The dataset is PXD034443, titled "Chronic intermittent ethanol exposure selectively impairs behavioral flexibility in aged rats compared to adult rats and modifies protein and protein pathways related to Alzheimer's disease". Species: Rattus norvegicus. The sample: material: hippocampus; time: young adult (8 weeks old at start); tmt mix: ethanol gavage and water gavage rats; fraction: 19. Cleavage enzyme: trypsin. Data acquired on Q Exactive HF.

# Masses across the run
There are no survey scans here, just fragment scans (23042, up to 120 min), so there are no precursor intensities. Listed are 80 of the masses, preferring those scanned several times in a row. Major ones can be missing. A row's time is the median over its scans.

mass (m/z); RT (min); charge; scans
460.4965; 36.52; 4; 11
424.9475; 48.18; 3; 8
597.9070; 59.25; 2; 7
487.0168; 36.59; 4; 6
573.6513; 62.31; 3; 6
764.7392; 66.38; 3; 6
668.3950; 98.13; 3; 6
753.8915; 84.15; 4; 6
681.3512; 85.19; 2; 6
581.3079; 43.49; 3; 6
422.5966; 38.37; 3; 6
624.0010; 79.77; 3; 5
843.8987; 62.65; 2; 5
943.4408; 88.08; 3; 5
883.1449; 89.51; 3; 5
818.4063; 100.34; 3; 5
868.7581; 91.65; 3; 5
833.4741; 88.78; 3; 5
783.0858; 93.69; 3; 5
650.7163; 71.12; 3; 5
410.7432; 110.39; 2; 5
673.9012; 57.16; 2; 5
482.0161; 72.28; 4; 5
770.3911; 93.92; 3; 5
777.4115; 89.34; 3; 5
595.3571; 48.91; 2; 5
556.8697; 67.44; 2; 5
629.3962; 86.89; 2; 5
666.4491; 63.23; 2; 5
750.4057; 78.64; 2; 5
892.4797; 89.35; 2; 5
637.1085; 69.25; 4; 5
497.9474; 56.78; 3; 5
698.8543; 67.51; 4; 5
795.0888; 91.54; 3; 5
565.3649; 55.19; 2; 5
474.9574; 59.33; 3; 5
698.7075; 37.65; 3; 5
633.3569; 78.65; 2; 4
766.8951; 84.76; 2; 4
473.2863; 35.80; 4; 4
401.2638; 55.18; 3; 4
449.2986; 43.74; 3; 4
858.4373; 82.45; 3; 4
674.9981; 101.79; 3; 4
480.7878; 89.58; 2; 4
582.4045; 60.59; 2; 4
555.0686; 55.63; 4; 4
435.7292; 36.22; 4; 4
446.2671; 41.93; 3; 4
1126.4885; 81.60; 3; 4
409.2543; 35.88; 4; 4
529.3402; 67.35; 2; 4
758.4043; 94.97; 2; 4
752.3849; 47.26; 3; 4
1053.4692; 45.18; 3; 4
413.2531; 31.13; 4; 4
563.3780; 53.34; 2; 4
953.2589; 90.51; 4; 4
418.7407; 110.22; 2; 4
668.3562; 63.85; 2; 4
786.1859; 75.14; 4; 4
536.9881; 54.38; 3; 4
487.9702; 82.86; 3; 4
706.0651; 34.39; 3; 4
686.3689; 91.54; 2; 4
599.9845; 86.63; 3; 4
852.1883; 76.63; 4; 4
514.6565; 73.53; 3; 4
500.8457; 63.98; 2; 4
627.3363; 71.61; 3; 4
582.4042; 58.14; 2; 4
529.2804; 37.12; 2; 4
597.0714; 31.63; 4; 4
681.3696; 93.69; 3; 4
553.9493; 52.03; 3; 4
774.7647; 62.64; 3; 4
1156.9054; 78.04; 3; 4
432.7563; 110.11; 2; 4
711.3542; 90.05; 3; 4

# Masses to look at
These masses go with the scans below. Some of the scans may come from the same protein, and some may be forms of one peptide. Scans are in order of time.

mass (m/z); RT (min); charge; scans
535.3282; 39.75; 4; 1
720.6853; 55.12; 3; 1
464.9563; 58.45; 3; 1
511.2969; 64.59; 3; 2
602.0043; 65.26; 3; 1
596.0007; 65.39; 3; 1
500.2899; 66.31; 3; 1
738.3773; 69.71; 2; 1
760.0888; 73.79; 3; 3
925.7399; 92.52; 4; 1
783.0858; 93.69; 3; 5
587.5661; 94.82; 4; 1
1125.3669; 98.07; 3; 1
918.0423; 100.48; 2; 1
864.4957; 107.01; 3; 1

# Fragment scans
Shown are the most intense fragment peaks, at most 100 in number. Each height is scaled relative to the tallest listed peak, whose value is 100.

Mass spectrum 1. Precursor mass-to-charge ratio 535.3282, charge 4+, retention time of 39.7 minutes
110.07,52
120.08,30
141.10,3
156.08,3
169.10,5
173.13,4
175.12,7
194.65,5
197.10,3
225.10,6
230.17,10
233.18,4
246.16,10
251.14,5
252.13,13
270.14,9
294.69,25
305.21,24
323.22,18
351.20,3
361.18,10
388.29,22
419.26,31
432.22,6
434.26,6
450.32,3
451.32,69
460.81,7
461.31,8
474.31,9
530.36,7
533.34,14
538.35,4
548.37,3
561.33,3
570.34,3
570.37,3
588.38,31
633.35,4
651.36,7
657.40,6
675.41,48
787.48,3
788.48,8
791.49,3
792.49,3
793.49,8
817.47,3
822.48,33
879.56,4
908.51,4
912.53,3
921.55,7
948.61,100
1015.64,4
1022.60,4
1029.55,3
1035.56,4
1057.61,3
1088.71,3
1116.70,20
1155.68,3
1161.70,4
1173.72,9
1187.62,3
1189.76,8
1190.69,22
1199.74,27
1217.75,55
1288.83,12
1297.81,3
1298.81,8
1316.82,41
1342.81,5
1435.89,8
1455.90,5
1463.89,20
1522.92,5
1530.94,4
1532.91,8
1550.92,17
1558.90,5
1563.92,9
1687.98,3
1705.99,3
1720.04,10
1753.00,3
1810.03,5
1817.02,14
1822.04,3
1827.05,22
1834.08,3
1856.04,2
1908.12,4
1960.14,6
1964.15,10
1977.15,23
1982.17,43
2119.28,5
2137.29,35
Marked peaks: {"imm H": 110.07, "imm F": 120.08, "int. PA-CO": 141.10, "int. PA": 169.10, "int. SH-CO": 197.10, "int. SH": 225.10, "int. PAT-H2O": 252.13, "int. PAT": 270.14, "y2²⁺": 294.69, "cleaved tag": 305.21, "b1": 419.26, "y1": 451.32, "int. PK(+304.21)": 530.36, "y2-H2O": 570.37, "y2": 588.38, "y3-H2O": 657.40, "y3": 675.41, "y4": 822.48, "y5": 921.55, "b3": 948.61, "y6": 1022.60, "a5": 1088.71, "b5": 1116.70, "a6": 1189.76, "y8": 1190.69, "b6-H2O": 1199.74, "b6": 1217.75, "a7": 1288.83, "b7-H2O": 1298.81, "b7": 1316.82, "a8": 1435.89, "b8": 1463.89, "a9": 1522.92, "b9-H2O": 1532.91, "b9": 1550.92, "b10": 1687.98, "y10": 1720.04}
Proposed peptide: (+304.21)-NPK(+304.21)PATVFSHK(+304.21)
Match confidence: confident, 99%

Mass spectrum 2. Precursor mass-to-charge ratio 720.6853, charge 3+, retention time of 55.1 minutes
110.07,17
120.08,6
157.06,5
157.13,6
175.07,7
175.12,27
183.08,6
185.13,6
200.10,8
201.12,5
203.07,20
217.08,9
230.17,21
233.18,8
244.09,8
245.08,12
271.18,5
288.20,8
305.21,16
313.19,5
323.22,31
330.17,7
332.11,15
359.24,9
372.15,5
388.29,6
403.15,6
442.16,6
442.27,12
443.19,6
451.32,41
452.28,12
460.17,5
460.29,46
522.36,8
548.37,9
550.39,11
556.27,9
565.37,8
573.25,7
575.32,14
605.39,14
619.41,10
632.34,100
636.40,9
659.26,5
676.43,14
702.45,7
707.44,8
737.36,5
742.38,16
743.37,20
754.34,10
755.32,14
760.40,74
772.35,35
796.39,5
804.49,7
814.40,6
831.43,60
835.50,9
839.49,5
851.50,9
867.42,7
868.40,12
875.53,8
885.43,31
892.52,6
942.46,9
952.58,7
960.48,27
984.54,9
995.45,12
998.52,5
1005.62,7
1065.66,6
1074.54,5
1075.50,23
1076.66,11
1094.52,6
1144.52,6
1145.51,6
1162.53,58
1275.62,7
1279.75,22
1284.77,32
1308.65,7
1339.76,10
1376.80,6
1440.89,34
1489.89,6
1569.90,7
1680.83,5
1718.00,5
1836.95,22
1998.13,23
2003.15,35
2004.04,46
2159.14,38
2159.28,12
Marked peaks: {"a2": 157.13, "int. SD-CO": 175.07, "y1": 175.12, "b2": 185.13, "int. AQ": 200.10, "int. IS": 201.12, "int. SD": 203.07, "int. ES": 217.08, "int. NE": 244.09, "int. DE": 245.08, "y2-NH3": 271.18, "y2": 288.20, "b3": 313.19, "int. SEL": 330.17, "int. SDE": 332.11, "y3": 359.24, "int. QNE": 372.15, "int. SDEA": 403.15, "y4-H2O": 442.27, "int. AQNE": 443.19, "int. NESE": 460.17, "y4": 460.29, "b5": 556.27, "y11-NH3²⁺": 573.25, "y5": 575.32, "y6": 632.34, "y7-H2O": 742.38, "y7-NH3": 743.37, "b7-H2O": 754.34, "b7-NH3": 755.32, "y7": 760.40, "b7": 772.35, "y8-NH3": 814.40, "y8": 831.43, "y16²⁺": 867.42, "b8-NH3": 868.40, "b8": 885.43, "y9-H2O": 942.46, "y9": 960.48, "b9": 998.52, "y10": 1075.50, "y11-H2O": 1144.52, "y11-NH3": 1145.51, "y11": 1162.53, "y12": 1275.62}
Proposed peptide: IAQNESELISDEAQGDTALR
Match confidence: confident, 99%

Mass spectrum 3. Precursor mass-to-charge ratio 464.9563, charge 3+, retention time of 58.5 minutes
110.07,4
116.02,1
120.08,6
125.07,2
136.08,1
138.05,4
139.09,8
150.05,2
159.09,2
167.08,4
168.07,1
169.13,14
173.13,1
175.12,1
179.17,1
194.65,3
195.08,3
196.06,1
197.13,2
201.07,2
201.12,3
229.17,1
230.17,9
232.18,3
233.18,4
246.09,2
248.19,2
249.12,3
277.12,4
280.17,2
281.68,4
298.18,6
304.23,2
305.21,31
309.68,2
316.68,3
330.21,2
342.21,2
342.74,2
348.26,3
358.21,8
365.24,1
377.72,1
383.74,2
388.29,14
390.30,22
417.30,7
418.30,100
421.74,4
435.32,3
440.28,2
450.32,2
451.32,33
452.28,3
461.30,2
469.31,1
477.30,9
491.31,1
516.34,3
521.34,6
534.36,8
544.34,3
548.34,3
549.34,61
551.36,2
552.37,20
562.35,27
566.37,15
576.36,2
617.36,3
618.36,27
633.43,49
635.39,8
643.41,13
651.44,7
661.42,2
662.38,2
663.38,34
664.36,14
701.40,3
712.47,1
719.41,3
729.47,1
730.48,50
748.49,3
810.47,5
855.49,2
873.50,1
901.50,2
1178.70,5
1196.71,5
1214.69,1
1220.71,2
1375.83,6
Marked peaks: nothing assigned
Proposed peptide: no peptide assigned

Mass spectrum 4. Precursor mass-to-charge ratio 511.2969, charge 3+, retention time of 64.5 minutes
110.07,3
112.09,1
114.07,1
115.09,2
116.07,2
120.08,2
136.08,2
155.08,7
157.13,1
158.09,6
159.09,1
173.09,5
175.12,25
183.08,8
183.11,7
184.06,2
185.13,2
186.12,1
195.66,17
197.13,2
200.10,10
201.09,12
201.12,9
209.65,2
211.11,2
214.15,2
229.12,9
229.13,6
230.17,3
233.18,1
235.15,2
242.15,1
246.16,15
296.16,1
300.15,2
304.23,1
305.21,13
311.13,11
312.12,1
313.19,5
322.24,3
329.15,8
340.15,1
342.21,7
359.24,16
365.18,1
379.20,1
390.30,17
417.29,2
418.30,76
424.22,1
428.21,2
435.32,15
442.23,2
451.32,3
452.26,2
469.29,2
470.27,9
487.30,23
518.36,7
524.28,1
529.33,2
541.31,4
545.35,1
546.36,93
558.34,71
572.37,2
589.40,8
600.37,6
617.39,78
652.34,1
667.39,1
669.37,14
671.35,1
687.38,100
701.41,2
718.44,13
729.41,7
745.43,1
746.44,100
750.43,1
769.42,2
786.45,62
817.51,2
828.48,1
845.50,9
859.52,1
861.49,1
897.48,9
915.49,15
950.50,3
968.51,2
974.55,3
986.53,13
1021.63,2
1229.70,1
Marked peaks: {"imm R-NH3": 112.09, "int. LA-CO": 157.13, "y1-NH3": 158.09, "int. AE-CO": 173.09, "y1": 175.12, "int. AE-H2O": 183.08, "int. LA": 185.13, "int. QA": 200.10, "int. AE": 201.09, "int. EV-CO": 201.12, "int. EV-H2O": 211.11, "int. QL-CO": 214.15, "int. EV": 229.12, "y2-NH3": 229.13, "int. QL": 242.15, "y2": 246.16, "int. AEV": 300.15, "cleaved tag": 305.21, "int. QAE-H2O": 311.13, "int. AQL": 313.19, "int. QAE": 329.15, "y3-NH3": 342.21, "y3": 359.24, "a1": 390.30, "b1": 418.30, "int. QAEV": 428.21, "int. EAQL": 442.23, "y4-H2O": 469.29, "y4-NH3": 470.27, "y4": 487.30, "a2": 518.36, "b2-NH3": 529.33, "y5-NH3": 541.31, "b2": 546.36, "y5": 558.34, "a3": 589.40, "b3-NH3": 600.37, "b3": 617.39, "y6-H2O": 669.37, "y6": 687.38, "a4": 718.44, "b4-NH3": 729.41, "b4": 746.44, "y7-NH3": 769.42, "y7": 786.45, "a5": 817.51, "b5-NH3": 828.48, "b5": 845.50, "y8-H2O": 897.48, "y8": 915.49, "y9-H2O": 968.51, "b6": 974.55, "y9": 986.53}
Proposed peptide: (+304.21)-IQAEVEAQLAR
Match confidence: confident, 99%

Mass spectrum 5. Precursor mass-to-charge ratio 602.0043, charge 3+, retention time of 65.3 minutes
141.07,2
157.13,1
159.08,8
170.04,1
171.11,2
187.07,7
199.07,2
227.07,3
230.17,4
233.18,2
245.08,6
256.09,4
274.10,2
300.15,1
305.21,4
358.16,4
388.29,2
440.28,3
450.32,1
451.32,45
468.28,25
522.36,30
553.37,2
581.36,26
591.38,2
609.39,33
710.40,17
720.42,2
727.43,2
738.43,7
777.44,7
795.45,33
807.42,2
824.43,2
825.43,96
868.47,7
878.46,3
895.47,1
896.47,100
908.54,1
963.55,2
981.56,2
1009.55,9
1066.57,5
Marked peaks: {"int. SA-H2O": 141.07, "int. SA": 159.08, "int. IG": 171.11, "int. DA": 187.07, "int. ED-H2O": 227.07, "int. ED": 245.08, "int. GES-H2O": 256.09, "int. GES": 274.10, "int. DAI": 300.15, "cleaved tag": 305.21, "int. IED": 358.16, "a1": 440.28, "y1": 451.32, "b1": 468.28, "y2": 522.36, "a2": 553.37, "b2": 581.36, "y3-H2O": 591.38, "y3": 609.39, "b3": 710.40, "y4-H2O": 720.42, "y4": 738.43, "y5-H2O": 777.44, "y5": 795.45, "b4-H2O": 807.42, "b4": 825.43, "a5": 868.47, "b5-H2O": 878.46, "b5": 896.47, "y6": 908.54, "a6": 981.56, "b6": 1009.55, "b7": 1066.57}
Proposed peptide: (+304.21)-YIEDAIGESAK(+304.21)
Match confidence: confident, 99%

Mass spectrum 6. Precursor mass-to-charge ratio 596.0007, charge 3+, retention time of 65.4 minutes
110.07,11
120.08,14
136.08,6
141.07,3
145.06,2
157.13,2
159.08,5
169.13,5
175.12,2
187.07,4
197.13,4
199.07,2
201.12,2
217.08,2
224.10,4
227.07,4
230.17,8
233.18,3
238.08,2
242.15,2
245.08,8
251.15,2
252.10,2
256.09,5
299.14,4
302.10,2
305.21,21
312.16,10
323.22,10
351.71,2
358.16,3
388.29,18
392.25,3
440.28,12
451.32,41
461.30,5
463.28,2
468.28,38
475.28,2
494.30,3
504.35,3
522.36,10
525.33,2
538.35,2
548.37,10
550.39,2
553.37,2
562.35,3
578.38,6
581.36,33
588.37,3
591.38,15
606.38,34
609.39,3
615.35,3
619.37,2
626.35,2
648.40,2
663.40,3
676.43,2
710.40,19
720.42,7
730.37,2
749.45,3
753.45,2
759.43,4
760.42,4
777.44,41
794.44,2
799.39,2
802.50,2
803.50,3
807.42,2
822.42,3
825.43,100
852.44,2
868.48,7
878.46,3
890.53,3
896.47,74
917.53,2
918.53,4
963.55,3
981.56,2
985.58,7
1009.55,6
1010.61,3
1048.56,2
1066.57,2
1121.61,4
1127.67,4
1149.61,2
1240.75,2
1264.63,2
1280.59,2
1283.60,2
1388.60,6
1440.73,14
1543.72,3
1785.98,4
Relative to scan 5, the neutral mass is about 18.01 Da lighter. Recurring here: scan 5's b2, b3, b4, b5, b6, b7, y1 and y2. Moved by the same mass: scan 5's y3 to 591.38, y4 to 720.42, y5 to 777.44, y6 to 890.53.
Marked peaks: {"imm Y": 136.08, "int. S(-18.01)A": 141.07, "int. DA-CO": 159.08, "int. DA": 187.07, "int. ES(-18.01)": 199.07, "int. ED-CO": 217.08, "int. ED-H2O": 227.07, "int. GES(-18.01)-H2O": 238.08, "int. AIG": 242.15, "int. ED": 245.08, "int. GES(-18.01)": 256.09, "cleaved tag": 305.21, "y4-H2O²⁺": 351.71, "int. IED": 358.16, "a1": 440.28, "y1": 451.32, "b1": 468.28, "y2-H2O": 504.35, "y2": 522.36, "a2": 553.37, "b2": 581.36, "y3": 591.38, "b3": 710.40, "y4": 720.42, "y5-H2O": 759.43, "y5-NH3": 760.42, "y5": 777.44, "b4-H2O": 807.42, "b4": 825.43, "a5": 868.48, "b5-H2O": 878.46, "y6": 890.53, "b5": 896.47, "a6": 981.56, "b6": 1009.55, "b7-H2O": 1048.56, "b7": 1066.57, "b9": 1264.63, "p": 1785.98}
Proposed peptide: (+304.21)-YIEDAIGES(-18.01)AK(+304.21)
Match confidence: tentative, 60%
Also possible: (+304.21)-YIEDAIGE(-18.01)SAK(+304.21) - doubtful, 30%

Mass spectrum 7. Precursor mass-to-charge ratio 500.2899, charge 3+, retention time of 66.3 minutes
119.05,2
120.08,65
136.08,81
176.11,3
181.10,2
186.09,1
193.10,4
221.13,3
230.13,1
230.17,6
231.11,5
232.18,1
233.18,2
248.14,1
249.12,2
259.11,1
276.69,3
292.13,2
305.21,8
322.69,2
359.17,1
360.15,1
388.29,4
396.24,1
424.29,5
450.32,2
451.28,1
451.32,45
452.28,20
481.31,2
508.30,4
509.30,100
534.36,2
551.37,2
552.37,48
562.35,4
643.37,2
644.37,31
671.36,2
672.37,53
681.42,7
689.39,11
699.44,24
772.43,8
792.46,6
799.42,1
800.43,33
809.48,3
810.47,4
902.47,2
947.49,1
Marked peaks: {"imm F": 120.08, "imm Y": 136.08, "int. FT-CO": 221.13, "int. FT-H2O": 231.11, "int. FT": 249.12, "y2²⁺": 276.69, "int. YQ": 292.13, "cleaved tag": 305.21, "a1": 424.29, "y1": 451.32, "b1": 452.28, "a2": 481.31, "b2": 509.30, "y2-H2O": 534.36, "y2": 552.37, "a3": 644.37, "b3": 672.37, "y3-H2O": 681.42, "y3": 699.44, "a4": 772.43, "b4": 800.43, "y4-H2O": 809.48, "y4-NH3": 810.47, "b5": 947.49}
Proposed peptide: (+304.21)-FGYQFTK(+304.21)
Match confidence: confident, 99%

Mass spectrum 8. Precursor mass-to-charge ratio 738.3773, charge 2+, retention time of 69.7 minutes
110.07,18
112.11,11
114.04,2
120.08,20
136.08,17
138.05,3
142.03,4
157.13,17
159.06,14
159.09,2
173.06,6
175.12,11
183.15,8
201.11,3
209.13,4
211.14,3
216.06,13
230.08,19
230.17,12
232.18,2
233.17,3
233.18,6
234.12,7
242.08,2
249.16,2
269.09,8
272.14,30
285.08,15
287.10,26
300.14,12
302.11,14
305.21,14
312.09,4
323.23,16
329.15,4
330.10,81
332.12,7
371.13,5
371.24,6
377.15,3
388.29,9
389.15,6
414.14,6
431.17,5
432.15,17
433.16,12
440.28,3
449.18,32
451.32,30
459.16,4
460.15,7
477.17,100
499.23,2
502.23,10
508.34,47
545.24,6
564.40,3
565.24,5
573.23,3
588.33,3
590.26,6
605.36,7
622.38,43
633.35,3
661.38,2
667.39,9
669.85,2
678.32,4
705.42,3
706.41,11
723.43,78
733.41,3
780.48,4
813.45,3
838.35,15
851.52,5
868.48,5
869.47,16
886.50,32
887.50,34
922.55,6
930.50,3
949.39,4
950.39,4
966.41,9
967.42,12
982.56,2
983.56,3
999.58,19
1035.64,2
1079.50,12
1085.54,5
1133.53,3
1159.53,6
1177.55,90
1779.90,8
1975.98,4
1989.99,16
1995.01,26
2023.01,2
Marked peaks: nothing assigned
Proposed peptide: no peptide assigned

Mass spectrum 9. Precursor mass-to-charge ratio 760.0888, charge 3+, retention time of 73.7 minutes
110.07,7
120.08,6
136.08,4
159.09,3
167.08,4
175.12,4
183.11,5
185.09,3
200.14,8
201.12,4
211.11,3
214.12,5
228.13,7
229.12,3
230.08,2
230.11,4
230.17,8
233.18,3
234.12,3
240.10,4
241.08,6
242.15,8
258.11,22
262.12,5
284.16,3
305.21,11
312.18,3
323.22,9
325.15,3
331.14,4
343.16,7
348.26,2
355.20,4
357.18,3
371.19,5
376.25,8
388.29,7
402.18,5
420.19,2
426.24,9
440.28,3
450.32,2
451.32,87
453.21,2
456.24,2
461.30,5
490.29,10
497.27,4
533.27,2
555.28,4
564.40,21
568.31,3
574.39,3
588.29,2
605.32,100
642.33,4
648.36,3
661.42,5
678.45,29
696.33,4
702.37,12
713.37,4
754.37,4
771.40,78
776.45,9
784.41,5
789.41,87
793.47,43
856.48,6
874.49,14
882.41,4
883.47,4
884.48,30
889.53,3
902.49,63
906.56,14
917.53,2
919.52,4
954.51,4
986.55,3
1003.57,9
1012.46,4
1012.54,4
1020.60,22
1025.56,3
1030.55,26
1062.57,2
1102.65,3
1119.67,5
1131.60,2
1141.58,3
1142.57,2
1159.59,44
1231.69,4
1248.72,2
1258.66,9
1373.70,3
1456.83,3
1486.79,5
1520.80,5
Marked peaks: {"int. PS-H2O": 167.08, "int. SL-H2O": 183.11, "int. PS": 185.09, "int. NL-CO": 200.14, "int. SL": 201.12, "int. EV-H2O": 211.11, "int. VN": 214.12, "int. NL": 228.13, "int. EV": 229.12, "int. ND": 230.08, "int. QE-CO": 230.11, "int. QE-H2O": 240.10, "int. LQ": 242.15, "int. QE": 258.11, "cleaved tag": 305.21, "int. EVN-H2O": 325.15, "int. EVN": 343.16, "a1": 348.26, "int. QEV": 357.18, "int. LQE": 371.19, "b1": 376.25, "int. PSLQ": 426.24, "y1": 451.32, "int. EVNL": 456.24, "b2": 490.29, "int. PSLQE": 555.28, "y2": 564.40, "b3-NH3": 588.29, "b3": 605.32, "y3-NH3": 661.42, "y3": 678.45, "b4": 702.37, "b5-H2O": 771.40, "y4-NH3": 776.45, "b5": 789.41, "y4": 793.47, "a6": 874.49, "b6-H2O": 884.48, "y5-NH3": 889.53, "b6": 902.49, "y5": 906.56, "y6-NH3": 1003.57, "b7-H2O": 1012.54, "y6": 1020.60, "b7": 1030.55, "y7-NH3": 1102.65, "y7": 1119.67, "a8": 1131.60, "b8-H2O": 1141.58, "b8-NH3": 1142.57, "b8": 1159.59, "y8-NH3": 1231.69, "y8": 1248.72, "b9": 1258.66}
Proposed peptide: (+304.21)-ANDPSLQEVNLN(+0.98)NIK(+304.21)
Match confidence: confident, 99%

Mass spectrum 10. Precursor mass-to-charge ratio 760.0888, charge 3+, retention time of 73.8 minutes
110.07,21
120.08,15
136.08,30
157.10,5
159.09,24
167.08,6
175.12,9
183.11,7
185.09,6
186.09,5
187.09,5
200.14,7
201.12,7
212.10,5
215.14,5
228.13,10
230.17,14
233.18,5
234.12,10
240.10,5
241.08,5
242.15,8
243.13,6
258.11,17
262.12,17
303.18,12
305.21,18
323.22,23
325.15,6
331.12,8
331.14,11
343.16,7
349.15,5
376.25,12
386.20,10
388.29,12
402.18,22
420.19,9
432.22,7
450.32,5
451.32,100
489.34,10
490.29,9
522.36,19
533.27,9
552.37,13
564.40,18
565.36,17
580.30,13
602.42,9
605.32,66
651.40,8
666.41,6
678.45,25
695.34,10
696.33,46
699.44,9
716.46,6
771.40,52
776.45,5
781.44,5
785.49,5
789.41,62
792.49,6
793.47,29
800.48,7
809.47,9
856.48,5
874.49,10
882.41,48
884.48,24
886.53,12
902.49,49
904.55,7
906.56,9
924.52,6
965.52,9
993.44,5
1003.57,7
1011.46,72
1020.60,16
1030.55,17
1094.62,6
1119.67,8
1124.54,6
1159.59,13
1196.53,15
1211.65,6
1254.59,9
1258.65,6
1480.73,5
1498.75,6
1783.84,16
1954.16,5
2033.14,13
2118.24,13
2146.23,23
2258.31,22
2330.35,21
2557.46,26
The same precursor as scan 9 and at about the same time. Shared peaks include scan 9's b9, y1, y2, y3, y4, y5, y6 and y7.
Marked peaks: {"cleaved tag": 305.21, "int. EVN-H2O": 325.15, "int. EVN": 343.16, "b1": 376.25, "y1": 451.32, "b2": 490.29, "y2": 564.40, "b3": 605.32, "y3": 678.45, "b5-H2O": 771.40, "y4-NH3": 776.45, "b5": 789.41, "y4": 793.47, "a6": 874.49, "b6-H2O": 884.48, "b6": 902.49, "y5": 906.56, "y6-NH3": 1003.57, "y6": 1020.60, "b7": 1030.55, "y7": 1119.67, "b8": 1159.59, "b9": 1258.65}
Proposed peptide: (+304.21)-ANDPSLQEVNLN(+0.98)NIK(+304.21)
Match confidence: confident, 98%

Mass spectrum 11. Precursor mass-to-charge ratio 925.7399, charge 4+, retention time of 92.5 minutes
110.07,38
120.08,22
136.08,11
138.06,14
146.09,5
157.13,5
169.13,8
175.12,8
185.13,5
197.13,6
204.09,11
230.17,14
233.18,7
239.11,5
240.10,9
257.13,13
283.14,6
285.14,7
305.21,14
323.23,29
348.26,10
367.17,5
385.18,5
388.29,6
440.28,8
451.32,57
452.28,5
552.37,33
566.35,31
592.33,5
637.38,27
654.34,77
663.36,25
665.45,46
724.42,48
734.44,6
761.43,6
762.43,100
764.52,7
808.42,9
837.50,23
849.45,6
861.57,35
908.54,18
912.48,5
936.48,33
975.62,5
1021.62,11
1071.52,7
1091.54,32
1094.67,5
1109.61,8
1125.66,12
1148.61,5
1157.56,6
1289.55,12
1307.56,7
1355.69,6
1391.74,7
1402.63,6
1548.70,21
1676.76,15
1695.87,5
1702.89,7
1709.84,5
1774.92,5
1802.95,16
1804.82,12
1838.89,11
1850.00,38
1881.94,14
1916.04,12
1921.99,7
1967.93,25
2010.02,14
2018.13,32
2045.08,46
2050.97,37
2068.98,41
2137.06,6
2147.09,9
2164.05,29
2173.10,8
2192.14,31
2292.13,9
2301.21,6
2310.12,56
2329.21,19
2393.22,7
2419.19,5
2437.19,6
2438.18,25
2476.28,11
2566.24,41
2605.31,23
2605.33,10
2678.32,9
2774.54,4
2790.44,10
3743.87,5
Marked peaks: {"imm H": 110.07, "int. LA-CO": 157.13, "int. VP-CO": 169.13, "int. LA": 185.13, "int. VP": 197.13, "int. QQ": 257.13, "cleaved tag": 305.21, "int. QQQ": 385.18, "y1": 451.32, "y2": 566.35, "b3": 592.33, "y3": 637.38, "b4": 663.36, "y4": 724.42, "a5": 734.44, "b5": 762.43, "y5": 837.50, "y6": 908.54, "y7": 1021.62, "b17²⁺": 1091.54, "b13": 1709.84, "b14": 1838.89, "b15": 1967.93, "b16-H2O": 2050.97, "b16": 2068.98, "b17-H2O": 2164.05, "b18-H2O": 2292.13, "b18": 2310.12, "b19": 2438.18, "b20": 2566.24}
Proposed peptide: (+304.21)-SEAAVPPWVESHDEETIQQQILALSADK(+304.21)
Match confidence: confident, 99%

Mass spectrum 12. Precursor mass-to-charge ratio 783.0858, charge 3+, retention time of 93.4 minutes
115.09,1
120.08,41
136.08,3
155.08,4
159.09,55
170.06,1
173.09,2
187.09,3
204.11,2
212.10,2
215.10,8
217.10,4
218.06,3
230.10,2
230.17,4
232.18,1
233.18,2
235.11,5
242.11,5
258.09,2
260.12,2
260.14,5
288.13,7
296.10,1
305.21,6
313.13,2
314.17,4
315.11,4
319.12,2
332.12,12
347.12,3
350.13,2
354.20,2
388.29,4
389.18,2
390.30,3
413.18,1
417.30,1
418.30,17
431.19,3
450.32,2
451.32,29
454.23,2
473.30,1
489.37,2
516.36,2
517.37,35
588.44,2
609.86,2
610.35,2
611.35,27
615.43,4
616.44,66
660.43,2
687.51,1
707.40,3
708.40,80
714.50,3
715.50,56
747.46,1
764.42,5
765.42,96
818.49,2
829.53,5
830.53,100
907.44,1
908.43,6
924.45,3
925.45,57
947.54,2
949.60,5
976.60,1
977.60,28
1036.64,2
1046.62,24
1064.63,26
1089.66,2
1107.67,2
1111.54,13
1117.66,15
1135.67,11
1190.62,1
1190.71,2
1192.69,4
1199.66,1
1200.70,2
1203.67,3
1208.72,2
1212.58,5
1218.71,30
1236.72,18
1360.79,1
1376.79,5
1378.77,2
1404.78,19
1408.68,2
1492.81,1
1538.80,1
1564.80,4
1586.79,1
Marked peaks: {"imm F": 120.08, "int. GP": 155.08, "imm W": 159.09, "int. AT": 173.09, "int. VD": 215.10, "int. FS-H2O": 217.10, "int. C(+57.02)G": 218.06, "int. PC(+57.02)-CO": 230.10, "int. FS": 235.11, "int. SAT-H2O": 242.11, "int. PC(+57.02)": 258.09, "int. SAT": 260.12, "int. TW-CO": 260.14, "int. TW": 288.13, "cleaved tag": 305.21, "int. VVD": 314.17, "int. C(+57.02)GP": 315.11, "int. WC(+57.02)-CO": 319.12, "int. DFS-H2O": 332.12, "int. WC(+57.02)": 347.12, "int. DFS": 350.13, "a1": 390.30, "b1": 418.30, "y1": 451.32, "a2": 489.37, "b2": 517.37, "a3": 588.44, "y2": 611.35, "b3": 616.44, "a4": 687.51, "y3": 708.40, "b4": 715.50, "y4": 765.42, "b5": 830.53, "y5-NH3": 908.43, "y5": 925.45, "a6": 949.60, "b6": 977.60, "a7": 1036.64, "b7-H2O": 1046.62, "b7": 1064.63, "a8": 1107.67, "y6": 1111.54, "b8-H2O": 1117.66, "b8": 1135.67, "a9": 1208.72, "y7": 1212.58, "b9-H2O": 1218.71, "b9": 1236.72, "b10-H2O": 1404.78}
Proposed peptide: (+304.21)-LVVVDFSATWC(+57.02)GPC(+57.02)K(+304.21)
Match confidence: confident, 99%

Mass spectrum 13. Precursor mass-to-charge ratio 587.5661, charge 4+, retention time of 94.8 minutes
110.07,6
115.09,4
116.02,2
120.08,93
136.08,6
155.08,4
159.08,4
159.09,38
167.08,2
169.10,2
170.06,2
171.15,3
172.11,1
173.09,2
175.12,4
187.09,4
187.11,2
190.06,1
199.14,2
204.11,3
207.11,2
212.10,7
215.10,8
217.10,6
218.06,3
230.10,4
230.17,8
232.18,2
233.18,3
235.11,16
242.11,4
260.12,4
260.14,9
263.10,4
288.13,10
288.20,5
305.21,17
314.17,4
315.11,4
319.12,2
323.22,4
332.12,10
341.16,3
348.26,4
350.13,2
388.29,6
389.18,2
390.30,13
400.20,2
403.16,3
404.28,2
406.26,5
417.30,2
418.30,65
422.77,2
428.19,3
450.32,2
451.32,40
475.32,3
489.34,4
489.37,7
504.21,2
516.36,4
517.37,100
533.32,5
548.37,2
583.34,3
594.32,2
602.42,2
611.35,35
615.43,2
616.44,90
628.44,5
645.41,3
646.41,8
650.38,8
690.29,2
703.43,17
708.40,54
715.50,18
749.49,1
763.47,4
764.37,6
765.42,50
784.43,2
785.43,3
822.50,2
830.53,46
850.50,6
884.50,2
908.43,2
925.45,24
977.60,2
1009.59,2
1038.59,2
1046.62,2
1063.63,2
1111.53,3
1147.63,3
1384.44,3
The same neutral mass as scan 12, in a different charge state. Recurring here: scan 12's b5, b6, y1, y2, y3, y4, y5 and y6.
Marked peaks: {"imm F": 120.08, "int. GP": 155.08, "int. SA": 159.08, "imm W": 159.09, "int. VV-CO": 171.15, "int. AT": 173.09, "int. VD-CO": 187.11, "int. C(+57.02)G-CO": 190.06, "int. VV": 199.14, "int. FS-CO": 207.11, "int. VD": 215.10, "int. FS-H2O": 217.10, "int. C(+57.02)G": 218.06, "int. FS": 235.11, "int. SAT-H2O": 242.11, "int. SAT": 260.12, "int. TW-CO": 260.14, "int. DF": 263.10, "int. TW": 288.13, "cleaved tag": 305.21, "int. VVD": 314.17, "int. C(+57.02)GP": 315.11, "int. DFS-H2O": 332.12, "int. DFS": 350.13, "a1": 390.30, "b1": 418.30, "y1": 451.32, "a2": 489.37, "b2": 517.37, "y2-NH3": 594.32, "y2": 611.35, "b3": 616.44, "y3": 708.40, "b4": 715.50, "y4": 765.42, "b5": 830.53, "y5-NH3": 908.43, "y5": 925.45, "b6": 977.60, "b7-H2O": 1046.62, "y6": 1111.53}
Proposed peptide: (+304.21)-LVVVDFSATWC(+57.02)GPC(+57.02)K(+304.21)
Match confidence: confident, 99%

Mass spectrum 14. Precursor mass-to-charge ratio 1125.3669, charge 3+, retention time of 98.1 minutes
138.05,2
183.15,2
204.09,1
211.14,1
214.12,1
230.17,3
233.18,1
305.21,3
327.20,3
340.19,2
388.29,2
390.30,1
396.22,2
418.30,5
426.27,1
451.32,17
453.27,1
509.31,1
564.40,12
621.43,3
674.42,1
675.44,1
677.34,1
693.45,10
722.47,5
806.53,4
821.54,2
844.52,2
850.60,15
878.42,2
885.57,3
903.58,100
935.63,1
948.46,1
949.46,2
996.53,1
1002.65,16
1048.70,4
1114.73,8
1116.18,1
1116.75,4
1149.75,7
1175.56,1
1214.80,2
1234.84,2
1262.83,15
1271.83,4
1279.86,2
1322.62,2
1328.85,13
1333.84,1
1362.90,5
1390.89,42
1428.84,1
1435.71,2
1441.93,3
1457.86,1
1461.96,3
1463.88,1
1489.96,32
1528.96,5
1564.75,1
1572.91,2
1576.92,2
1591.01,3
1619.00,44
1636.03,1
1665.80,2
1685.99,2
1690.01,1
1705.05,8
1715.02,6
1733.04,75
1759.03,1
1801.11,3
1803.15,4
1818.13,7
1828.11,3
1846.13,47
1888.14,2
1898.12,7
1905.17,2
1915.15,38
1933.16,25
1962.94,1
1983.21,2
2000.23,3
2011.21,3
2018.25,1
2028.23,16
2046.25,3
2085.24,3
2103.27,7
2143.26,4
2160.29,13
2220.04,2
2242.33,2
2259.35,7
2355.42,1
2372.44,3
Marked peaks: {"int. PL-CO": 183.15, "int. PL": 211.14, "int. GGV": 214.12, "cleaved tag": 305.21, "int. IGGV": 327.20, "int. PLE": 340.19, "a1": 390.30, "b1": 418.30, "y1": 451.32, "int. PLEL": 453.27, "y2": 564.40, "y3-H2O": 675.44, "y3": 693.45, "y4": 806.53, "b2": 850.60, "y5-H2O": 885.57, "y5": 903.58, "y6": 1002.65, "b4": 1048.70, "b5": 1149.75, "y8": 1214.80, "a6": 1234.84, "b6": 1262.83, "y9": 1271.83, "y10": 1328.85, "a7": 1362.90, "b7": 1390.89, "y11": 1441.93, "a8": 1461.96, "b8": 1489.96, "y12": 1528.96, "a9": 1591.01, "b9": 1619.00, "a10": 1705.05, "b10-H2O": 1715.02, "b10": 1733.04, "a11": 1818.13, "b11-H2O": 1828.11, "b11": 1846.13, "a12": 1905.17, "b12-H2O": 1915.15, "b12": 1933.16, "a13": 2018.25, "b13-H2O": 2028.23, "b13": 2046.25, "b14-H2O": 2085.24, "b14": 2103.27, "b15-NH3": 2143.26, "b15": 2160.29, "b16-NH3": 2242.33, "b16": 2259.35, "b17-NH3": 2355.42, "b17": 2372.44}
Proposed peptide: (+304.21)-IK(+304.21)PTTLQVENISIGGVLVPLELK(+304.21)
Match confidence: confident, 99%

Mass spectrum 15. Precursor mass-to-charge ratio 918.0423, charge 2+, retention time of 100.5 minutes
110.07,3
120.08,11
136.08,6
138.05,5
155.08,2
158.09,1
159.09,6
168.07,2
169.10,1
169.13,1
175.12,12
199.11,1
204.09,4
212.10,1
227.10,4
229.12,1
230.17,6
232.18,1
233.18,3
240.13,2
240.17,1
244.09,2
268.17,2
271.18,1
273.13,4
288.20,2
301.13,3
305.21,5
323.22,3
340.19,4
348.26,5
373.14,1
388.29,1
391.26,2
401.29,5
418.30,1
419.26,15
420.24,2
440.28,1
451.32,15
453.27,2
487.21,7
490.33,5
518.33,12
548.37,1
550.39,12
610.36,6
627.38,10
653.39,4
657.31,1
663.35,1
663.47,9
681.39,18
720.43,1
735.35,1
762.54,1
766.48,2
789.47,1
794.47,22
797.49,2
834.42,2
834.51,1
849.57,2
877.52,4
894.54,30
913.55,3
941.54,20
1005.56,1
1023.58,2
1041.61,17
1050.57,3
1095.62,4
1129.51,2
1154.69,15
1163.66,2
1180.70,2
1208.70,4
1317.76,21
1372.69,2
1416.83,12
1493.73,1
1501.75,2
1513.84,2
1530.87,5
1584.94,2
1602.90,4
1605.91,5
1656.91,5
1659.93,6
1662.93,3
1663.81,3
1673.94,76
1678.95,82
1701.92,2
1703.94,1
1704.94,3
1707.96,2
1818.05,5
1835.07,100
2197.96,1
Marked peaks: {"imm F": 120.08, "imm Y": 136.08, "y1-NH3": 158.09, "y1": 175.12, "int. PGI": 268.17, "y2-NH3": 271.18, "y2": 288.20, "cleaved tag": 305.21, "int. IPE": 340.19, "a1": 391.26, "y3": 401.29, "b1": 419.26, "int. IPEL": 453.27, "a2": 490.33, "b2": 518.33, "y5-NH3": 610.36, "y5": 627.38, "a3": 653.39, "b3": 681.39, "a4": 766.48, "b4": 794.47, "y7": 797.49, "y8-NH3": 877.52, "y8": 894.54, "a5": 913.55, "b5": 941.54, "y9": 1041.61, "b7": 1095.62, "y10": 1154.69, "a8": 1180.70, "b8": 1208.70, "y11": 1317.76, "y12": 1416.83, "p": 1835.07}
Proposed peptide: (+304.21)-NVYLFPGIPELLR
Match confidence: confident, 99%

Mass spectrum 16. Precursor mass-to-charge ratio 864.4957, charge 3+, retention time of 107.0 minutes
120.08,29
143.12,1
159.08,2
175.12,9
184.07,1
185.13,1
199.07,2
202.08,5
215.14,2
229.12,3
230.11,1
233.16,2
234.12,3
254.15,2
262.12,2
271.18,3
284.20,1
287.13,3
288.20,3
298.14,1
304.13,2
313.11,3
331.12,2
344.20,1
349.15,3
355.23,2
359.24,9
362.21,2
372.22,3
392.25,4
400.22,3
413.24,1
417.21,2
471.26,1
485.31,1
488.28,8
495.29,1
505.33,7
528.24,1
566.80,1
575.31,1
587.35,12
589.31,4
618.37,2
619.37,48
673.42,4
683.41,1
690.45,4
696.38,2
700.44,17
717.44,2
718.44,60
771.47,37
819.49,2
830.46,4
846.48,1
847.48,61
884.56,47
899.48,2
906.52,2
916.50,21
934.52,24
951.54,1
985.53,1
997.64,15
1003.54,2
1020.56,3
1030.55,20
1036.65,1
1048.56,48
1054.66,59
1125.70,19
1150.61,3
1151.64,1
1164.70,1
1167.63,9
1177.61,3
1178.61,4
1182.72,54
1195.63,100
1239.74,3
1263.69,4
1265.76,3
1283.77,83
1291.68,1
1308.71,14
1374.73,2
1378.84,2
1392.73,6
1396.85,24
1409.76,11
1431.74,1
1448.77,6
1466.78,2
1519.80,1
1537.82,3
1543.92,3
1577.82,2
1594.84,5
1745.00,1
Marked peaks: {"imm F": 120.08, "int. TG": 159.08, "y1": 175.12, "int. SN-H2O": 184.07, "int. LA": 185.13, "int. SN": 202.08, "int. IT": 215.14, "int. VE": 229.12, "int. TGA": 230.11, "int. NF-CO": 234.12, "int. NF": 262.12, "y2-NH3": 271.18, "int. GIL": 284.20, "int. TGAG": 287.13, "y2": 288.20, "int. ESN-H2O": 313.11, "int. ESN": 331.12, "int. FIT-H2O": 344.20, "int. SNF": 349.15, "int. AGIL": 355.23, "y3": 359.24, "int. FIT": 362.21, "b1": 392.25, "int. ALVE": 413.24, "y4-NH3": 471.26, "y4": 488.28, "b2": 505.33, "y5": 587.35, "b3": 619.37, "y6-NH3": 683.41, "a4": 690.45, "y6": 700.44, "b4": 718.44, "y7": 771.47, "a5": 819.49, "b5-NH3": 830.46, "b5": 847.48, "y8": 884.56, "a6": 906.52, "b6-H2O": 916.50, "b6": 934.52, "y9": 997.64, "a7": 1020.56, "b7-H2O": 1030.55, "y10-H2O": 1036.65, "b7": 1048.56, "y10": 1054.66, "y11": 1125.70, "y12-H2O": 1164.70, "a8": 1167.63, "b8-H2O": 1177.61, "b8-NH3": 1178.61, "y12": 1182.72, "b8": 1195.63, "y13-H2O": 1265.76, "y13": 1283.77, "b9-NH3": 1291.68, "b9": 1308.71, "y14-H2O": 1378.84, "b10-NH3": 1392.73, "y14": 1396.85, "b10": 1409.76, "b11-H2O": 1448.77, "b11": 1466.78, "b12-H2O": 1519.80, "b12": 1537.82, "y15": 1543.92, "b13-NH3": 1577.82, "b13": 1594.84, "y17": 1745.00}
Proposed peptide: (+304.21)-SLNVESNFITGAGILALVEALR
Match confidence: confident, 99%

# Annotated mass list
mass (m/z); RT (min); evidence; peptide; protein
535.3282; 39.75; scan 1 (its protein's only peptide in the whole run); (+304.21)-NPK(+304.21)PATVFSHK(+304.21); Pigk (rests on one peptide)
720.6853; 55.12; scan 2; IAQNESELISDEAQGDTALR; Myo6
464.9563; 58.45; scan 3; not assigned; -
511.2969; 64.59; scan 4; (+304.21)-IQAEVEAQLAR; Myo6
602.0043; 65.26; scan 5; (+304.21)-YIEDAIGESAK(+304.21); Slc17a7
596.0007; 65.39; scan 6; (+304.21)-YIEDAIGES(-18.01)AK(+304.21) (site uncertain); Slc17a7
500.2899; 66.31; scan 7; (+304.21)-FGYQFTK(+304.21); Tmod2
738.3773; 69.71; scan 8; not assigned; -
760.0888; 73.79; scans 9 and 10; (+304.21)-ANDPSLQEVNLN(+0.98)NIK(+304.21); Tmod2
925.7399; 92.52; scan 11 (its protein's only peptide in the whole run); (+304.21)-SEAAVPPWVESHDEETIQQQILALSADK(+304.21); Syap1 (rests on one peptide)
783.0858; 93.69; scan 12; (+304.21)-LVVVDFSATWC(+57.02)GPC(+57.02)K(+304.21); Txn
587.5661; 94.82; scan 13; (+304.21)-LVVVDFSATWC(+57.02)GPC(+57.02)K(+304.21); Txn
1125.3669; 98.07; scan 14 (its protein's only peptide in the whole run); (+304.21)-IK(+304.21)PTTLQVENISIGGVLVPLELK(+304.21); Cnrip1 (rests on one peptide)
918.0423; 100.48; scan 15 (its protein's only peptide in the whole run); (+304.21)-NVYLFPGIPELLR; FAD synthase (A6J6F7) (rests on one peptide)
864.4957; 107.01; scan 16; (+304.21)-SLNVESNFITGAGILALVEALR; Tmod2

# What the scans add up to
- Scans 2 and 4: 2 peptides of Unconventional myosin-VI (Myo6, A0A8I6ACM8). These scans cover residues 981-991 and 1016-1035 of its 1294 residues.
- Scans 7, 9, 10 and 16: 3 peptides of Tropomodulin-2 (Tmod2, P70566). These scans cover residues 194-208, 258-279 and 317-323 of its 351 residues.